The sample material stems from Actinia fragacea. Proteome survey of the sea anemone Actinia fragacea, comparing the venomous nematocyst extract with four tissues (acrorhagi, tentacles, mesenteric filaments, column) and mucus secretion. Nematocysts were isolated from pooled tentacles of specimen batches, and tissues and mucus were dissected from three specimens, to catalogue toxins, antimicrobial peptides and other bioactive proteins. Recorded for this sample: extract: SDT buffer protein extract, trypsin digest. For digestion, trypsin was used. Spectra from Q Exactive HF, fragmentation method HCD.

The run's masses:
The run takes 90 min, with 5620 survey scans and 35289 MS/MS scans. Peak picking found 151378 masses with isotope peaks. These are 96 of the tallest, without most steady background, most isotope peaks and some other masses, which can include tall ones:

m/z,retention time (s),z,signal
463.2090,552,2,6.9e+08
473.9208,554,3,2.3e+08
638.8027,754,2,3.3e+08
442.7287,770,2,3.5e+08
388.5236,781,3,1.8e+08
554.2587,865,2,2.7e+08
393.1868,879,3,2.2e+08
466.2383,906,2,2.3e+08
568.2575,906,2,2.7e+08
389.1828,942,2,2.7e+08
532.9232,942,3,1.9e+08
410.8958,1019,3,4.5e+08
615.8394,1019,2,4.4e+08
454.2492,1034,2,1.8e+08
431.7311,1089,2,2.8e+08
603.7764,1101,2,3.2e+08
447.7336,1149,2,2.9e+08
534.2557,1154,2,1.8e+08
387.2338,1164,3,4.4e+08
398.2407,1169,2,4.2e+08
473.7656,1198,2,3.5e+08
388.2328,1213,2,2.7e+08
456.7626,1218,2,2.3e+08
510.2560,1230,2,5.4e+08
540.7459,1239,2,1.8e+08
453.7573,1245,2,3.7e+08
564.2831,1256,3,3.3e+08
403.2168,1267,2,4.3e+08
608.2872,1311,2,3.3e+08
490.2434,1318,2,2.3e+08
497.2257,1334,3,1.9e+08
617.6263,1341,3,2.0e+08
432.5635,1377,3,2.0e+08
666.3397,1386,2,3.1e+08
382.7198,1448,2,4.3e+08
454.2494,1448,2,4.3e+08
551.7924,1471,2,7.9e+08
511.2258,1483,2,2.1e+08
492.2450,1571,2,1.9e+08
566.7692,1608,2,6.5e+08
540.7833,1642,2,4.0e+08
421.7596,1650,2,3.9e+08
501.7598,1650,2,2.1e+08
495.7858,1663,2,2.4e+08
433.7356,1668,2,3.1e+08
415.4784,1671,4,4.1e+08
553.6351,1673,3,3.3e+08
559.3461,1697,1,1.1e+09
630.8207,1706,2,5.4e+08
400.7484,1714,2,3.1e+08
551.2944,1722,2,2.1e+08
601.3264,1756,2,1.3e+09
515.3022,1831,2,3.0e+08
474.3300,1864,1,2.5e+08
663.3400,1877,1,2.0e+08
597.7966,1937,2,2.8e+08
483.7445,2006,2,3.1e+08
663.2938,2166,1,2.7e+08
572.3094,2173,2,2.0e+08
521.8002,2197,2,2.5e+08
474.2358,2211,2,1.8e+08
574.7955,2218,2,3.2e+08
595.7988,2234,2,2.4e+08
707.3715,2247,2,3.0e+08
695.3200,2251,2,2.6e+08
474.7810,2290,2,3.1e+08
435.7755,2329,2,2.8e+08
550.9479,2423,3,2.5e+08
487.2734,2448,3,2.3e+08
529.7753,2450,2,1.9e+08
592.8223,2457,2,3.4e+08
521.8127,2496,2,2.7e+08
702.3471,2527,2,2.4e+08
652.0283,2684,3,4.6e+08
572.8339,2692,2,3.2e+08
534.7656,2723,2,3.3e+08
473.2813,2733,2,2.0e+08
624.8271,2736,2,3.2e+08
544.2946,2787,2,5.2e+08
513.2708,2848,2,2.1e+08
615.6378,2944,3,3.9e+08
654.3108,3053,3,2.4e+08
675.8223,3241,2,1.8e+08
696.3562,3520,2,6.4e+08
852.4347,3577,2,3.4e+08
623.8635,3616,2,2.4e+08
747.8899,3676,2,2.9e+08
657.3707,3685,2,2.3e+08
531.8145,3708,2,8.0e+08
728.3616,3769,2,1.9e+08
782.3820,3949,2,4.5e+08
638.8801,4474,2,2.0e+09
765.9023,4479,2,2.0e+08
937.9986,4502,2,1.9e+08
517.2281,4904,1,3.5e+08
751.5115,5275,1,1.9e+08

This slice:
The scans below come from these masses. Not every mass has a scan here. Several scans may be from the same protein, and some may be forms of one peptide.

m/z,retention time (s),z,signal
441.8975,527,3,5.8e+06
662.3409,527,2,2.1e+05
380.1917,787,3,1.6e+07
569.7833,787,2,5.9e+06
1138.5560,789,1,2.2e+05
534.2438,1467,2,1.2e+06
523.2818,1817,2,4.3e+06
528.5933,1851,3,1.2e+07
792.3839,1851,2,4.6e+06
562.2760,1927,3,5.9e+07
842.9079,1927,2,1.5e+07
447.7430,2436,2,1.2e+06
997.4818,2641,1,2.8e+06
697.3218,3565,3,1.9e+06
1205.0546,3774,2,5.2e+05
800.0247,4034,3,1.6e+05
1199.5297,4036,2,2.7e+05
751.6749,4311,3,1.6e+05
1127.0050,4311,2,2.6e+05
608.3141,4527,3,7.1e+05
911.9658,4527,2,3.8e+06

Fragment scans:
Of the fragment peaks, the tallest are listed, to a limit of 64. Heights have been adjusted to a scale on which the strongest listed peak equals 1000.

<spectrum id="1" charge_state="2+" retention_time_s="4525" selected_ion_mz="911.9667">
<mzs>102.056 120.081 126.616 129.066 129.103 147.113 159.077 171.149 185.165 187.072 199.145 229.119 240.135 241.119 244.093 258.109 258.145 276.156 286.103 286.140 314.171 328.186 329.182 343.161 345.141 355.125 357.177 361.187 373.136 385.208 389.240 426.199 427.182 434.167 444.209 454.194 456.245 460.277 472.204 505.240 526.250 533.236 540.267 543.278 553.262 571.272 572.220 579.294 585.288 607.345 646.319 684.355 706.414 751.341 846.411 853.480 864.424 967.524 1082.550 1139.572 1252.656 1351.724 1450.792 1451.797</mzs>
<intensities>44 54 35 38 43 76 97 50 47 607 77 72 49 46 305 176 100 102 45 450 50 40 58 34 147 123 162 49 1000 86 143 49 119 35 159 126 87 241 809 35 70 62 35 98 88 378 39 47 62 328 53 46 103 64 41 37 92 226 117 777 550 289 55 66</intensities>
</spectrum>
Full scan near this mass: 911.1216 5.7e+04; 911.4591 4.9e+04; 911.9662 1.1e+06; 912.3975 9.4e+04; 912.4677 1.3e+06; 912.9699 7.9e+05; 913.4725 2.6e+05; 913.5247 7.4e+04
Peptide call: DAGEVVIGDGGFVFALEK (confidence 0.99)
From: Betaine--homocysteine S-methyltransferase 1-like (LOC116294619, A0A6P8HSE7, Actinia tenebrosa)
Fragment assignments:
b4	373.14
b5	472.20
y11	1139.57
b2	187.07
y12	1252.66
GEV internal	286.14
b6	571.27
y5	607.35
b3	244.09
y13	1351.72
y4	460.28
y9	967.52
AGE internal	258.11
AGEV internal	357.18
a5	444.21
a4	345.14
y3	389.24
b5-H2O	454.19
b4-H2O	355.13
y10	1082.55
y6	706.41
y2	276.16
y2-H2O	258.15
a6	543.28
a2	159.08
b6-H2O	553.26
GEVV internal	385.21
VV internal	199.15
y1	147.11
EV internal	229.12
y14 isotope	1451.80
y14	1450.79
imm. F	120.08
ALE internal	314.17
VV-CO internal	171.15
GGFV internal	361.19
b7	684.36
imm. E	102.06
y1-H2O	129.10
EVV internal	328.19
AG internal	129.07
y7	853.48
IGDG internal	343.16

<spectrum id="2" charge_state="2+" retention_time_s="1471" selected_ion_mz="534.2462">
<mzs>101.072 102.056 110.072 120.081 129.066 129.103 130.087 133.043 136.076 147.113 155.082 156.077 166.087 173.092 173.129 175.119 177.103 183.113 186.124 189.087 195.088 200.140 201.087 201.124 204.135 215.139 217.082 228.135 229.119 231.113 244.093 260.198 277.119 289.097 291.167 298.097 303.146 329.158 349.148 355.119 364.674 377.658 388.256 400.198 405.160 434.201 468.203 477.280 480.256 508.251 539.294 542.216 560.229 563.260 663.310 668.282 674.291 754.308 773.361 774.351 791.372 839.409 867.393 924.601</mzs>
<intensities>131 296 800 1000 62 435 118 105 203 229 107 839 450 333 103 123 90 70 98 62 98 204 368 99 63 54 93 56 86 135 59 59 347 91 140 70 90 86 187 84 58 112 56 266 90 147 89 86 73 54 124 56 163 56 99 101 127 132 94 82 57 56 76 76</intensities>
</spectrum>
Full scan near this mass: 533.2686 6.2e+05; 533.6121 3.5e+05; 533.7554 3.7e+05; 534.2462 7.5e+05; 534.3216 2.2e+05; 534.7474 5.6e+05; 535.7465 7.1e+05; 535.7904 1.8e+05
Peptide call: GKEAC(cam)QVEF (confidence 0.60)
From: Betaine--homocysteine S-methyltransferase 1-like (LOC116294619, A0A6P8HSE7, Actinia tenebrosa), if the peptide is right
Fragment assignments:
imm. F	120.08
y1	166.09
y2-H2O	277.12
imm. E	102.06
imm. Q	101.07
b6	674.29
imm. C(cam)	133.04
b2	186.12
b7	773.36

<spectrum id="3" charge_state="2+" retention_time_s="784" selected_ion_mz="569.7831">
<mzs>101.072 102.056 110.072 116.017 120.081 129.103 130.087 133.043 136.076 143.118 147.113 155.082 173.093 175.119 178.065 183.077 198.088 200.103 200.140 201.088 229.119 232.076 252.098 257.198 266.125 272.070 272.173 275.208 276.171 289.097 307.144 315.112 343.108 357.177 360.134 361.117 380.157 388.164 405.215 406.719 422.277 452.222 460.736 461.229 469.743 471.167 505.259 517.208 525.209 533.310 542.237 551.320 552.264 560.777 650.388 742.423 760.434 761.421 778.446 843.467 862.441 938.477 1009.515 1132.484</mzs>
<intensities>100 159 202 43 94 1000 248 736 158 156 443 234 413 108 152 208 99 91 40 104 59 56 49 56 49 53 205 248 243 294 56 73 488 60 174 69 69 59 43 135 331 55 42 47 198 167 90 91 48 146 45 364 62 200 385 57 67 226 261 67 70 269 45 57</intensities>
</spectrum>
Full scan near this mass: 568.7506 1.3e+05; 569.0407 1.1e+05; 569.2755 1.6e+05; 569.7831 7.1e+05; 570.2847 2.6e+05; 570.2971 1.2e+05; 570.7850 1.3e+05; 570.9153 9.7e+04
Peptide call: EAC(cam)QVEFKK (confidence 0.99)
From: Betaine--homocysteine S-methyltransferase 1-like (LOC116294619, A0A6P8HSE7, Actinia tenebrosa)
Fragment assignments:
y1-H2O	129.10
imm. C(cam)	133.04
b3-H2O	343.11
y1	147.11
a2	173.09
y5	650.39
y4	551.32
y3	422.28
C(cam)Q internal	289.10
y7	938.48
y6	778.45
y2	275.21
y1-NH3	130.09
FK internal	276.17
y6-NH3	761.42
b2-H2O	183.08
precursor-H2O 2+	560.78
y7 2+	469.74
AC(cam)Q internal	360.13
b4-H2O	471.17
a1	102.06
y4-H2O	533.31
b2	201.09
imm. Q	101.07
imm. F	120.08
C(cam)QVE internal	517.21
y8 2+	505.26
b3	361.12
y6-H2O	760.43
QVE internal	357.18
C(cam)QV internal	388.16
VE internal	229.12
AC(cam) internal	232.08
y2-H2O	257.20
y7-NH3 2+	461.23
y8	1009.52
EFK internal	405.22
y7-H2O 2+	460.74

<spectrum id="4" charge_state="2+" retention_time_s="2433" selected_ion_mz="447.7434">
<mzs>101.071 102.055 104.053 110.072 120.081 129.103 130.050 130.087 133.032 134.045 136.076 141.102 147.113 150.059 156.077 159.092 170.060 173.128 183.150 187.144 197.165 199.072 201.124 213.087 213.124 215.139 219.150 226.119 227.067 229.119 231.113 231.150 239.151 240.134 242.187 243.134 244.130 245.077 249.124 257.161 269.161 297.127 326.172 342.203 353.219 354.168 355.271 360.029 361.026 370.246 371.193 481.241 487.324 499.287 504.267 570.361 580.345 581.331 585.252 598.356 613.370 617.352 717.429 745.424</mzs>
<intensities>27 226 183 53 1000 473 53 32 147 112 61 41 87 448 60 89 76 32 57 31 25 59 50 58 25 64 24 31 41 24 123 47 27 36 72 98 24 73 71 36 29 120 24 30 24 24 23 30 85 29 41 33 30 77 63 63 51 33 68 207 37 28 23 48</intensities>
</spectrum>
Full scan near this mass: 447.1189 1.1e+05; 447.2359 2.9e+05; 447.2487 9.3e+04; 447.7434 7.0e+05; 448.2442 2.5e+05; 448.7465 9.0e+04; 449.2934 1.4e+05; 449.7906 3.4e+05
Peptide call: KQLEVFM (confidence 0.98)
From: Betaine--homocysteine S-methyltransferase 1-like (LOC116294619, A0A6P8HSE7, Actinia tenebrosa)
Fragment assignments:
imm. F	120.08
y1	150.06
imm. E	102.06
b5	598.36
imm. M	104.05
y2	297.13
LE internal	243.13
b4	499.29
LE-CO internal	215.14
a5	570.36
b5-H2O	580.35
EV-CO internal	201.12
b6	745.42
QLE internal	371.19
b2	257.16
b2-NH3	240.13
b5-NH3	581.33
LEV internal	342.20
b3	370.25
b2-H2O	239.15
imm. Q	101.07
b3-NH3	353.22
EV internal	229.12
a6	717.43

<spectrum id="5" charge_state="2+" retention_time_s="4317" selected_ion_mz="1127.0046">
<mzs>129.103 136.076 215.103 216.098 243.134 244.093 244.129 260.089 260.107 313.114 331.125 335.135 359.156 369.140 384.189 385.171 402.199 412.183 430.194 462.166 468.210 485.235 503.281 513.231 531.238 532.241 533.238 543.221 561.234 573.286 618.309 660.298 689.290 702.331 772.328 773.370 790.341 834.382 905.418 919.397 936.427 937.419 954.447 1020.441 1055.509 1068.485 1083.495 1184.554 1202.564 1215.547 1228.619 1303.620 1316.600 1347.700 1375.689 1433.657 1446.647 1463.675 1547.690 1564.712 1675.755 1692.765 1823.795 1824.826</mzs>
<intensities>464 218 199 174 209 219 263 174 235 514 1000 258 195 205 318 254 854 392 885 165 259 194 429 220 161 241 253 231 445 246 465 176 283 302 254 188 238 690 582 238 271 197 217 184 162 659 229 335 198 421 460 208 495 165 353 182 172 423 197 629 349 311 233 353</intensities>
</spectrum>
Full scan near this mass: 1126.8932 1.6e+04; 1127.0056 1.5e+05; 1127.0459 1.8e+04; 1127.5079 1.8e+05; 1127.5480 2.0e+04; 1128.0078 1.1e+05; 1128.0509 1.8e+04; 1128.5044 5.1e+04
Peptide call: AGADVM(ox)QTFTFYASEDKLEN (confidence 0.95)
From: Betaine--homocysteine S-methyltransferase 1-like (LOC116294619, A0A6P8HSE7, Actinia tenebrosa)
Fragment assignments:
y7	834.38
y9	1068.49
y13	1564.71
y8	905.42
y11	1316.60
y5	618.31
b6	561.23
y4	503.28
y12	1463.68
y10	1215.55
TFY internal	412.18
y14-NH3	1675.76
y14	1692.77
b7	689.29
DK internal	244.13
b8-H2O	772.33
a6	533.24
b9-H2O	919.40
b8	790.34
b6-H2O	543.22
y2-H2O	244.09
imm. Y	136.08
LE internal	243.13
DV internal	215.10
b9	937.42
y13-NH3	1547.69
b10-H2O	1020.44
y12-NH3	1446.65

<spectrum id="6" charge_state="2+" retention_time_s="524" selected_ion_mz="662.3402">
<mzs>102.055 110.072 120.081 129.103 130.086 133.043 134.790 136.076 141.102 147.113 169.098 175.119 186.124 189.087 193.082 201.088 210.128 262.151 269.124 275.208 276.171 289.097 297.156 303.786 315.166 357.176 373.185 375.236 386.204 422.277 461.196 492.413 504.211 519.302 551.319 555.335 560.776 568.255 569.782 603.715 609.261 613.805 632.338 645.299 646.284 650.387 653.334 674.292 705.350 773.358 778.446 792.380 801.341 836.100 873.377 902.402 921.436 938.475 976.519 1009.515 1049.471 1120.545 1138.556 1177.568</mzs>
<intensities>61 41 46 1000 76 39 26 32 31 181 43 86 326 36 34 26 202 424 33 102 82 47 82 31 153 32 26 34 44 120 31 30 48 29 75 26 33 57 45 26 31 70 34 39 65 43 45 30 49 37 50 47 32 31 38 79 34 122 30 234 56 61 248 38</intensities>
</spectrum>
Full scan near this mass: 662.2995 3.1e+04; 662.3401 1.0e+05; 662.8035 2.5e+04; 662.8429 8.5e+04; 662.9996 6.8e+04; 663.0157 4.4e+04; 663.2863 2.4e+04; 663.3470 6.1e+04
Against scan 3, this peptide measures about 185.11 Da heavier. Recurring here: that scan's y1, y2, y3, y4, y5, y6, y7 and y8. Moved by the same mass: that scan's b2 to 386.20 (b4 here).
Peptide call: GKEAC(cam)QVEFKK (confidence 0.99)
From: Betaine--homocysteine S-methyltransferase 1-like (LOC116294619, A0A6P8HSE7, Actinia tenebrosa)
Fragment assignments:
y1-H2O	129.10
b2	186.12
y9	1138.56
y8	1009.52
y1	147.11
b3	315.17
y7	938.48
y3	422.28
y2	275.21
b3-H2O	297.16
FK internal	276.17
b8	902.40
y1-NH3	130.09
y4	551.32
y9-H2O	1120.55
imm. E	102.06
b9	1049.47
y6	778.45
C(cam)Q internal	289.10
imm. F	120.08
precursor-H2O 2+	653.33
y9 2+	569.78
b4	386.20
b2-NH3	169.10
y5	650.39
imm. C(cam)	133.04
b10	1177.57
b7	773.36
y9-H2O 2+	560.78
QVE internal	357.18
b6	674.29
EA internal	201.09

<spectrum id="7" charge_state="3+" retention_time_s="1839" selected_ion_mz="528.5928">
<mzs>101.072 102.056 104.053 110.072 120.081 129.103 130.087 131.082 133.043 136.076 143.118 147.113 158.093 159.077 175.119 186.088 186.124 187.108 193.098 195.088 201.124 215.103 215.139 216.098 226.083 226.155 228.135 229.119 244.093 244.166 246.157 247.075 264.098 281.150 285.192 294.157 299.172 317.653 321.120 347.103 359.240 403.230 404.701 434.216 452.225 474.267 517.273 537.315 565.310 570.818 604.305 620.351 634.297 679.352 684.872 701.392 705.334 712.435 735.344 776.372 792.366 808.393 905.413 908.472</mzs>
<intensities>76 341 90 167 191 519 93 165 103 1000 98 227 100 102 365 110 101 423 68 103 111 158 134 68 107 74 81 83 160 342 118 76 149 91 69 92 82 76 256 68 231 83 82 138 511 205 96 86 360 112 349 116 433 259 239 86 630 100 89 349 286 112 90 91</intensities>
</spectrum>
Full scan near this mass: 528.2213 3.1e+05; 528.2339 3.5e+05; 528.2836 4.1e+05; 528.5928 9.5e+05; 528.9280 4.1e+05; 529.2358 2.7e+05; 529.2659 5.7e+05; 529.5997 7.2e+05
Peptide call: HGVSAINEAAC(cam)DIAR (confidence 0.99)
From: Betaine--homocysteine S-methyltransferase 1-like (LOC116294619, A0A6P8HSE7, Actinia tenebrosa)
Fragment assignments:
y6	705.33
b5	452.23
y5	634.30
y1	175.12
b6	565.31
y7	776.37
imm. E	102.06
b7	679.35
y3	359.24
y4	474.27
imm. H	110.07
b5-H2O	434.22
y2	246.16
b8	808.39
b2	195.09
imm. C(cam)	133.04
y1-NH3	158.09
b3	294.16
y8	905.41
a6	537.32
AIN internal	299.17
b8 2+	404.70
y5 2+	317.65
AC(cam)D internal	347.10

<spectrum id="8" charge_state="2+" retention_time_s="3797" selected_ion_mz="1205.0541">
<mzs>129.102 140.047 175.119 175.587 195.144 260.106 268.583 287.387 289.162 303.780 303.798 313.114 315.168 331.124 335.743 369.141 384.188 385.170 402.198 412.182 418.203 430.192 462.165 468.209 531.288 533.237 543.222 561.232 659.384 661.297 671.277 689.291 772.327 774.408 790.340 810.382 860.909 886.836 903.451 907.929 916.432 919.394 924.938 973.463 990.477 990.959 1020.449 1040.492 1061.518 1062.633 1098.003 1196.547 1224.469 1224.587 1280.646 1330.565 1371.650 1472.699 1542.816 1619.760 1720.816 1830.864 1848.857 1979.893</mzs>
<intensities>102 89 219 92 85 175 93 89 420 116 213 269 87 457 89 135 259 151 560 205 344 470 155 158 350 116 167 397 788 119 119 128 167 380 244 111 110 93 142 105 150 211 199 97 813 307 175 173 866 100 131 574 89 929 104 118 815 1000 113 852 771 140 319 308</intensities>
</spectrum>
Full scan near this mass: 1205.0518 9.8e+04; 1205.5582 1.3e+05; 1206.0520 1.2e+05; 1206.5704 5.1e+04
Against scan 5, this peptide measures about 156.10 Da heavier. Shared peaks include that scan's b6, b7 and b8. Shifted by that mass: that scan's y4 to 659.38 (y5 here), y5 to 774.41 (y6 here), y7 to 990.48 (y8 here), y8 to 1061.52 (y9 here), y9 to 1224.59 (y10 here).
Peptide call: AGADVM(ox)QTFTFYASEDKLENR (confidence 0.85) or AGADM(ox)VQTFTFYASEDKLENR (confidence 0.15)
From: Betaine--homocysteine S-methyltransferase 1-like (LOC116294619, A0A6P8HSE7, Actinia tenebrosa)
Fragment assignments (top candidate):
y12	1472.70
y10	1224.59
y9	1061.52
y13	1619.76
y11	1371.65
y8	990.48
y5	659.38
y14	1720.82
precursor-NH3 2+	1196.55
y2	289.16
b6	561.23
y6	774.41
y4	531.29
y3	418.20
y15	1848.86
b8	790.34
y1	175.12
b9-H2O	919.39
y15 2+	924.94
b10-H2O	1020.45
b8-H2O	772.33
b6-H2O	543.22
y15-NH3 2+	916.43
y7	903.45
y15-H2O	1830.86
b7	689.29
a7	661.30
b7-H2O	671.28
b12-H2O	1330.57
a6	533.24
y13 2+	810.38
y14 2+	860.91
y8-NH3	973.46

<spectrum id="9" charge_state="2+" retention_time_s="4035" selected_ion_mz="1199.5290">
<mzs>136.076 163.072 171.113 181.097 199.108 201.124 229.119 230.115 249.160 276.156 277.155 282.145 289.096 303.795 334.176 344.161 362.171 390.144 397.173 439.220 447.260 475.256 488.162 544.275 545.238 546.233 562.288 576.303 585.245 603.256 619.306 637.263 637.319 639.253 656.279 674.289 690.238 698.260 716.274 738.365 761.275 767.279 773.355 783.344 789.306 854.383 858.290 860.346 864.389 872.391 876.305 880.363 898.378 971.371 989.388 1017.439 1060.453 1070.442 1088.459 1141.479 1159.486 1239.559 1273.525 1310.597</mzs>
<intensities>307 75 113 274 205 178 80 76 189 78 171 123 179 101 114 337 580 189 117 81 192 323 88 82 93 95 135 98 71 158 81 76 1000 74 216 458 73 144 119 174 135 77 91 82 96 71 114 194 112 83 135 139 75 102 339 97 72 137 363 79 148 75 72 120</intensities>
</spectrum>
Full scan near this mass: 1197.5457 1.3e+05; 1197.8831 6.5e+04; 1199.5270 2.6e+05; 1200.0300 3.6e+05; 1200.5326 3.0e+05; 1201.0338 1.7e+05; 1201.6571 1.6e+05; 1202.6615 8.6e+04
Peptide call: EVADEGDC(cam)LVAGGVC(cam)QTPTYLSG (confidence 0.99)
From: Betaine--homocysteine S-methyltransferase 1-like (LOC116294619, A0A6P8HSE7, Actinia tenebrosa)
Fragment assignments:
y6	637.32
PTY internal	362.17
b10	1088.46
b9	989.39
PTY-H2O internal	344.16
PTYL internal	475.26
imm. Y	136.08
TP-H2O internal	181.10
TP internal	199.11
YL-CO internal	249.16
C(cam)QT internal	390.14
C(cam)Q internal	289.10
a2	201.12
y7	738.37
YL internal	277.16
b11	1159.49
b7-H2O	698.26
b10-H2O	1070.44
b8	876.31
PTYLS internal	562.29
b3-H2O	282.15
y13	1310.60
b7	716.27
b4-H2O	397.17
b8-H2O	858.29
VA internal	171.11
b9-H2O	971.37
y4	439.22
y6-H2O	619.31
b2	229.12
b11-H2O	1141.48
y3	276.16
QT internal	230.12
y12	1239.56
y2	163.07
b13	1273.53

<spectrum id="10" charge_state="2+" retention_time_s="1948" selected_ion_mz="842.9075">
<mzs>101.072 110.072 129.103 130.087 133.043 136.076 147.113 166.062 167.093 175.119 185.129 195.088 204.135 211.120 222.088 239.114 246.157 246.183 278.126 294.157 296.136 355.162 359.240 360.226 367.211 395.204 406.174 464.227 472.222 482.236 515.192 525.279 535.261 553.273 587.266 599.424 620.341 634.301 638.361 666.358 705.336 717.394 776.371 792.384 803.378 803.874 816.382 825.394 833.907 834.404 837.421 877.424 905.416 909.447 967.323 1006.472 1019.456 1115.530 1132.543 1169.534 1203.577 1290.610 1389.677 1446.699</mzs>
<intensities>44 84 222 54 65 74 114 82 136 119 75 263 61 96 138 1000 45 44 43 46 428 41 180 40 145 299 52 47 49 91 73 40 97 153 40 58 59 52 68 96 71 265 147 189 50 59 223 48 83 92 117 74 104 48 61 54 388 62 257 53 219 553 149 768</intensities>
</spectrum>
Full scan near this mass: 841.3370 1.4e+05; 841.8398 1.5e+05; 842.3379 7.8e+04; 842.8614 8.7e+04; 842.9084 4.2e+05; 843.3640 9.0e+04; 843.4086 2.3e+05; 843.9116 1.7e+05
Against scan 7, the neutral mass is about 101.04 Da heavier. Recurring here: scan 7's y1, y2, y3, y5, y6, y7 and y8. Moved by the same mass: that scan's b2 to 296.14 (b3 here), b3 to 395.20 (b4 here), b5 to 553.27 (b6 here), b6 to 666.36 (b7 here), b8 to 909.45 (b9 here).
Peptide call: THGVSAINEAAC(cam)DIAR (confidence 0.99)
From: Betaine--homocysteine S-methyltransferase 1-like (LOC116294619, A0A6P8HSE7, Actinia tenebrosa)
Fragment assignments:
b2	239.11
y14	1446.70
y12	1290.61
b3	296.14
y9	1019.46
b4	395.20
HG internal	195.09
y10	1132.54
y11	1203.58
y15 2+	792.38
y3	359.24
b6	553.27
y13	1389.68
y7	776.37
a4	367.21
HG-CO internal	167.09
y1	175.12
y8	905.42
b6-H2O	535.26
a2	211.12
b7	666.36
precursor-H2O 2+ isotope	834.40
b5	482.24
imm. H	110.07
precursor-H2O 2+	833.91
AI internal	185.13
y6	705.34
a7	638.36
imm. C(cam)	133.04
y5	634.30
b9	909.45
b5-H2O	464.23
HGV internal	294.16
y2	246.16
b3-H2O	278.13
a6	525.28

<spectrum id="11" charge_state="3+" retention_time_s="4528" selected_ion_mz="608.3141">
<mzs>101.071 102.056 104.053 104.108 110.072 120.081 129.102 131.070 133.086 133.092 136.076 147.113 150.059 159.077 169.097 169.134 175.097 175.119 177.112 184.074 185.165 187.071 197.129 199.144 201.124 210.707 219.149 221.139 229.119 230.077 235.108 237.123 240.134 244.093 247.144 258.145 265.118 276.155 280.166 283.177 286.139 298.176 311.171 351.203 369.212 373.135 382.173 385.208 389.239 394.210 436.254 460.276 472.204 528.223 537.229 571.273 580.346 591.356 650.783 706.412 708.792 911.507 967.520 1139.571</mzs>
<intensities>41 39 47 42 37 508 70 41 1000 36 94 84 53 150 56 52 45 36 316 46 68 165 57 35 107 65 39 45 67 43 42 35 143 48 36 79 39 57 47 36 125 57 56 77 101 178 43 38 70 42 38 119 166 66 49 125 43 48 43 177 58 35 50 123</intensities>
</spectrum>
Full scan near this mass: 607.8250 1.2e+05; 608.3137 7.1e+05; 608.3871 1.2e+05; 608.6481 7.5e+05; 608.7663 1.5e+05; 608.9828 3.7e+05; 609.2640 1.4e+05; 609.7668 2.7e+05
The same neutral mass as scan 1, at another charge and at about the same time. Shared peaks include scan 1's b6, y1, y2, y3, y4, y6, y9 and y11.
Peptide call: DAGEVVIGDGGFVFALEK (confidence 0.99)
From: Betaine--homocysteine S-methyltransferase 1-like (LOC116294619, A0A6P8HSE7, Actinia tenebrosa)
Fragment assignments:
imm. F	120.08
b4	373.14
y6	706.41
b5	472.20
b2	187.07
a2	159.08
b6	571.27
GEV internal	286.14
y11	1139.57
y4	460.28
y1	147.11
y2-H2O	258.15
y1-H2O	129.10
y3	389.24
y2	276.16
y9	967.52
b3	244.09
GDG internal	230.08
FVF internal	394.21
imm. E	102.06
GEVV internal	385.21

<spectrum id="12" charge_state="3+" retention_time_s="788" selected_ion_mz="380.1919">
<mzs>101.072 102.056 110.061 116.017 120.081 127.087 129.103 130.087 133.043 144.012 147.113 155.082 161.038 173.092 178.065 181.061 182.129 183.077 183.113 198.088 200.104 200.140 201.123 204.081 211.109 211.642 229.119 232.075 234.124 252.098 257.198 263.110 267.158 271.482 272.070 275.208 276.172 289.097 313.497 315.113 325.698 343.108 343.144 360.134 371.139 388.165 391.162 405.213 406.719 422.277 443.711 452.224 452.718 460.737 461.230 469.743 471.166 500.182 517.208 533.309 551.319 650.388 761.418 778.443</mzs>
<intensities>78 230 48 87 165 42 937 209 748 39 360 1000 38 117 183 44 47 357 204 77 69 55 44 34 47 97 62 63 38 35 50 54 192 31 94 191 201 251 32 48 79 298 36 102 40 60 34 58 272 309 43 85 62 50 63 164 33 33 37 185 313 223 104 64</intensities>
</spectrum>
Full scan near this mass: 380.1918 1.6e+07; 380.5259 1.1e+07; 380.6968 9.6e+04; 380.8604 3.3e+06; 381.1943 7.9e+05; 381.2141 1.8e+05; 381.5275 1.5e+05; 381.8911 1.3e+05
The same neutral mass as scan 3, in a different charge state and at about the same time. Shared peaks include that scan's y1, y2, y3, y4, y5, y6 and y7 2+.
Peptide call: EAC(cam)QVEFKK (confidence 0.99)
From: Betaine--homocysteine S-methyltransferase 1-like (LOC116294619, A0A6P8HSE7, Actinia tenebrosa)
Fragment assignments:
y1-H2O	129.10
imm. C(cam)	133.04
y1	147.11
b2-H2O	183.08
y4	551.32
y3	422.28
b3-H2O	343.11
C(cam)Q internal	289.10
a1	102.06
y5	650.39
y1-NH3	130.09
FK internal	276.17
y4-H2O 2+	267.16
y2	275.21
y4-H2O	533.31
imm. F	120.08
y7 2+	469.74
a2	173.09
y6-NH3	761.42
AC(cam)Q internal	360.13
y3 2+	211.64
y5 2+	325.70
imm. Q	101.07
y6	778.44
AC(cam) internal	232.08
y7-NH3 2+	461.23
VE internal	229.12
C(cam)QV internal	388.17
EFK internal	405.21
y7-H2O 2+	460.74
y2-H2O	257.20
VE-H2O internal	211.11
VE-CO internal	201.12
C(cam)QVE internal	517.21
AC(cam)-CO internal	204.08
b4-H2O	471.17
y7 3+	313.50

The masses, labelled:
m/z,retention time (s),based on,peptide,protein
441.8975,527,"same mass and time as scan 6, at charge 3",GKEAC(cam)QVEFKK,Betaine--homocysteine S-methyltransferase 1-like (A0A6P8HSE7)
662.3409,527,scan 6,GKEAC(cam)QVEFKK,Betaine--homocysteine S-methyltransferase 1-like (A0A6P8HSE7)
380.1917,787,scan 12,EAC(cam)QVEFKK,Betaine--homocysteine S-methyltransferase 1-like (A0A6P8HSE7)
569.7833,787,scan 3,EAC(cam)QVEFKK,Betaine--homocysteine S-methyltransferase 1-like (A0A6P8HSE7)
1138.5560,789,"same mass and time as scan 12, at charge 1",EAC(cam)QVEFKK,Betaine--homocysteine S-methyltransferase 1-like (A0A6P8HSE7)
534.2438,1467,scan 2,GKEAC(cam)QVEF (uncertain),"Betaine--homocysteine S-methyltransferase 1-like (A0A6P8HSE7), if the peptide is right"
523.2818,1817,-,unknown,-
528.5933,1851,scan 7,HGVSAINEAAC(cam)DIAR,Betaine--homocysteine S-methyltransferase 1-like (A0A6P8HSE7)
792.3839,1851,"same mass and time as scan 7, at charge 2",HGVSAINEAAC(cam)DIAR,Betaine--homocysteine S-methyltransferase 1-like (A0A6P8HSE7)
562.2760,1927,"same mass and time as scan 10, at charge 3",THGVSAINEAAC(cam)DIAR,Betaine--homocysteine S-methyltransferase 1-like (A0A6P8HSE7)
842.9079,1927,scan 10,THGVSAINEAAC(cam)DIAR,Betaine--homocysteine S-methyltransferase 1-like (A0A6P8HSE7)
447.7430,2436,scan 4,KQLEVFM,Betaine--homocysteine S-methyltransferase 1-like (A0A6P8HSE7)
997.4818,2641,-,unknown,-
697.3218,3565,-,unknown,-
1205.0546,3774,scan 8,AGADVM(ox)QTFTFYASEDKLENR,Betaine--homocysteine S-methyltransferase 1-like (A0A6P8HSE7)
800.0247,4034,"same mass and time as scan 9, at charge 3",EVADEGDC(cam)LVAGGVC(cam)QTPTYLSG,Betaine--homocysteine S-methyltransferase 1-like (A0A6P8HSE7)
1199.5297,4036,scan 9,EVADEGDC(cam)LVAGGVC(cam)QTPTYLSG,Betaine--homocysteine S-methyltransferase 1-like (A0A6P8HSE7)
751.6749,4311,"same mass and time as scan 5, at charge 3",AGADVM(ox)QTFTFYASEDKLEN,Betaine--homocysteine S-methyltransferase 1-like (A0A6P8HSE7)
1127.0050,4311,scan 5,AGADVM(ox)QTFTFYASEDKLEN,Betaine--homocysteine S-methyltransferase 1-like (A0A6P8HSE7)
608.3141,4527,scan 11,DAGEVVIGDGGFVFALEK,Betaine--homocysteine S-methyltransferase 1-like (A0A6P8HSE7)
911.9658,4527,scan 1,DAGEVVIGDGGFVFALEK,Betaine--homocysteine S-methyltransferase 1-like (A0A6P8HSE7)

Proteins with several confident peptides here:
- Scans 1, 3, 4, 5, 6, 7, 8, 9, 10, 11 and 12: 9 peptides of Betaine--homocysteine S-methyltransferase 1-like (LOC116294619, A0A6P8HSE7, Actinia tenebrosa). These scans cover residues 12-29, 60-80, 87-125 and 127-143 of its 404 residues. Scan 2 may belong here too.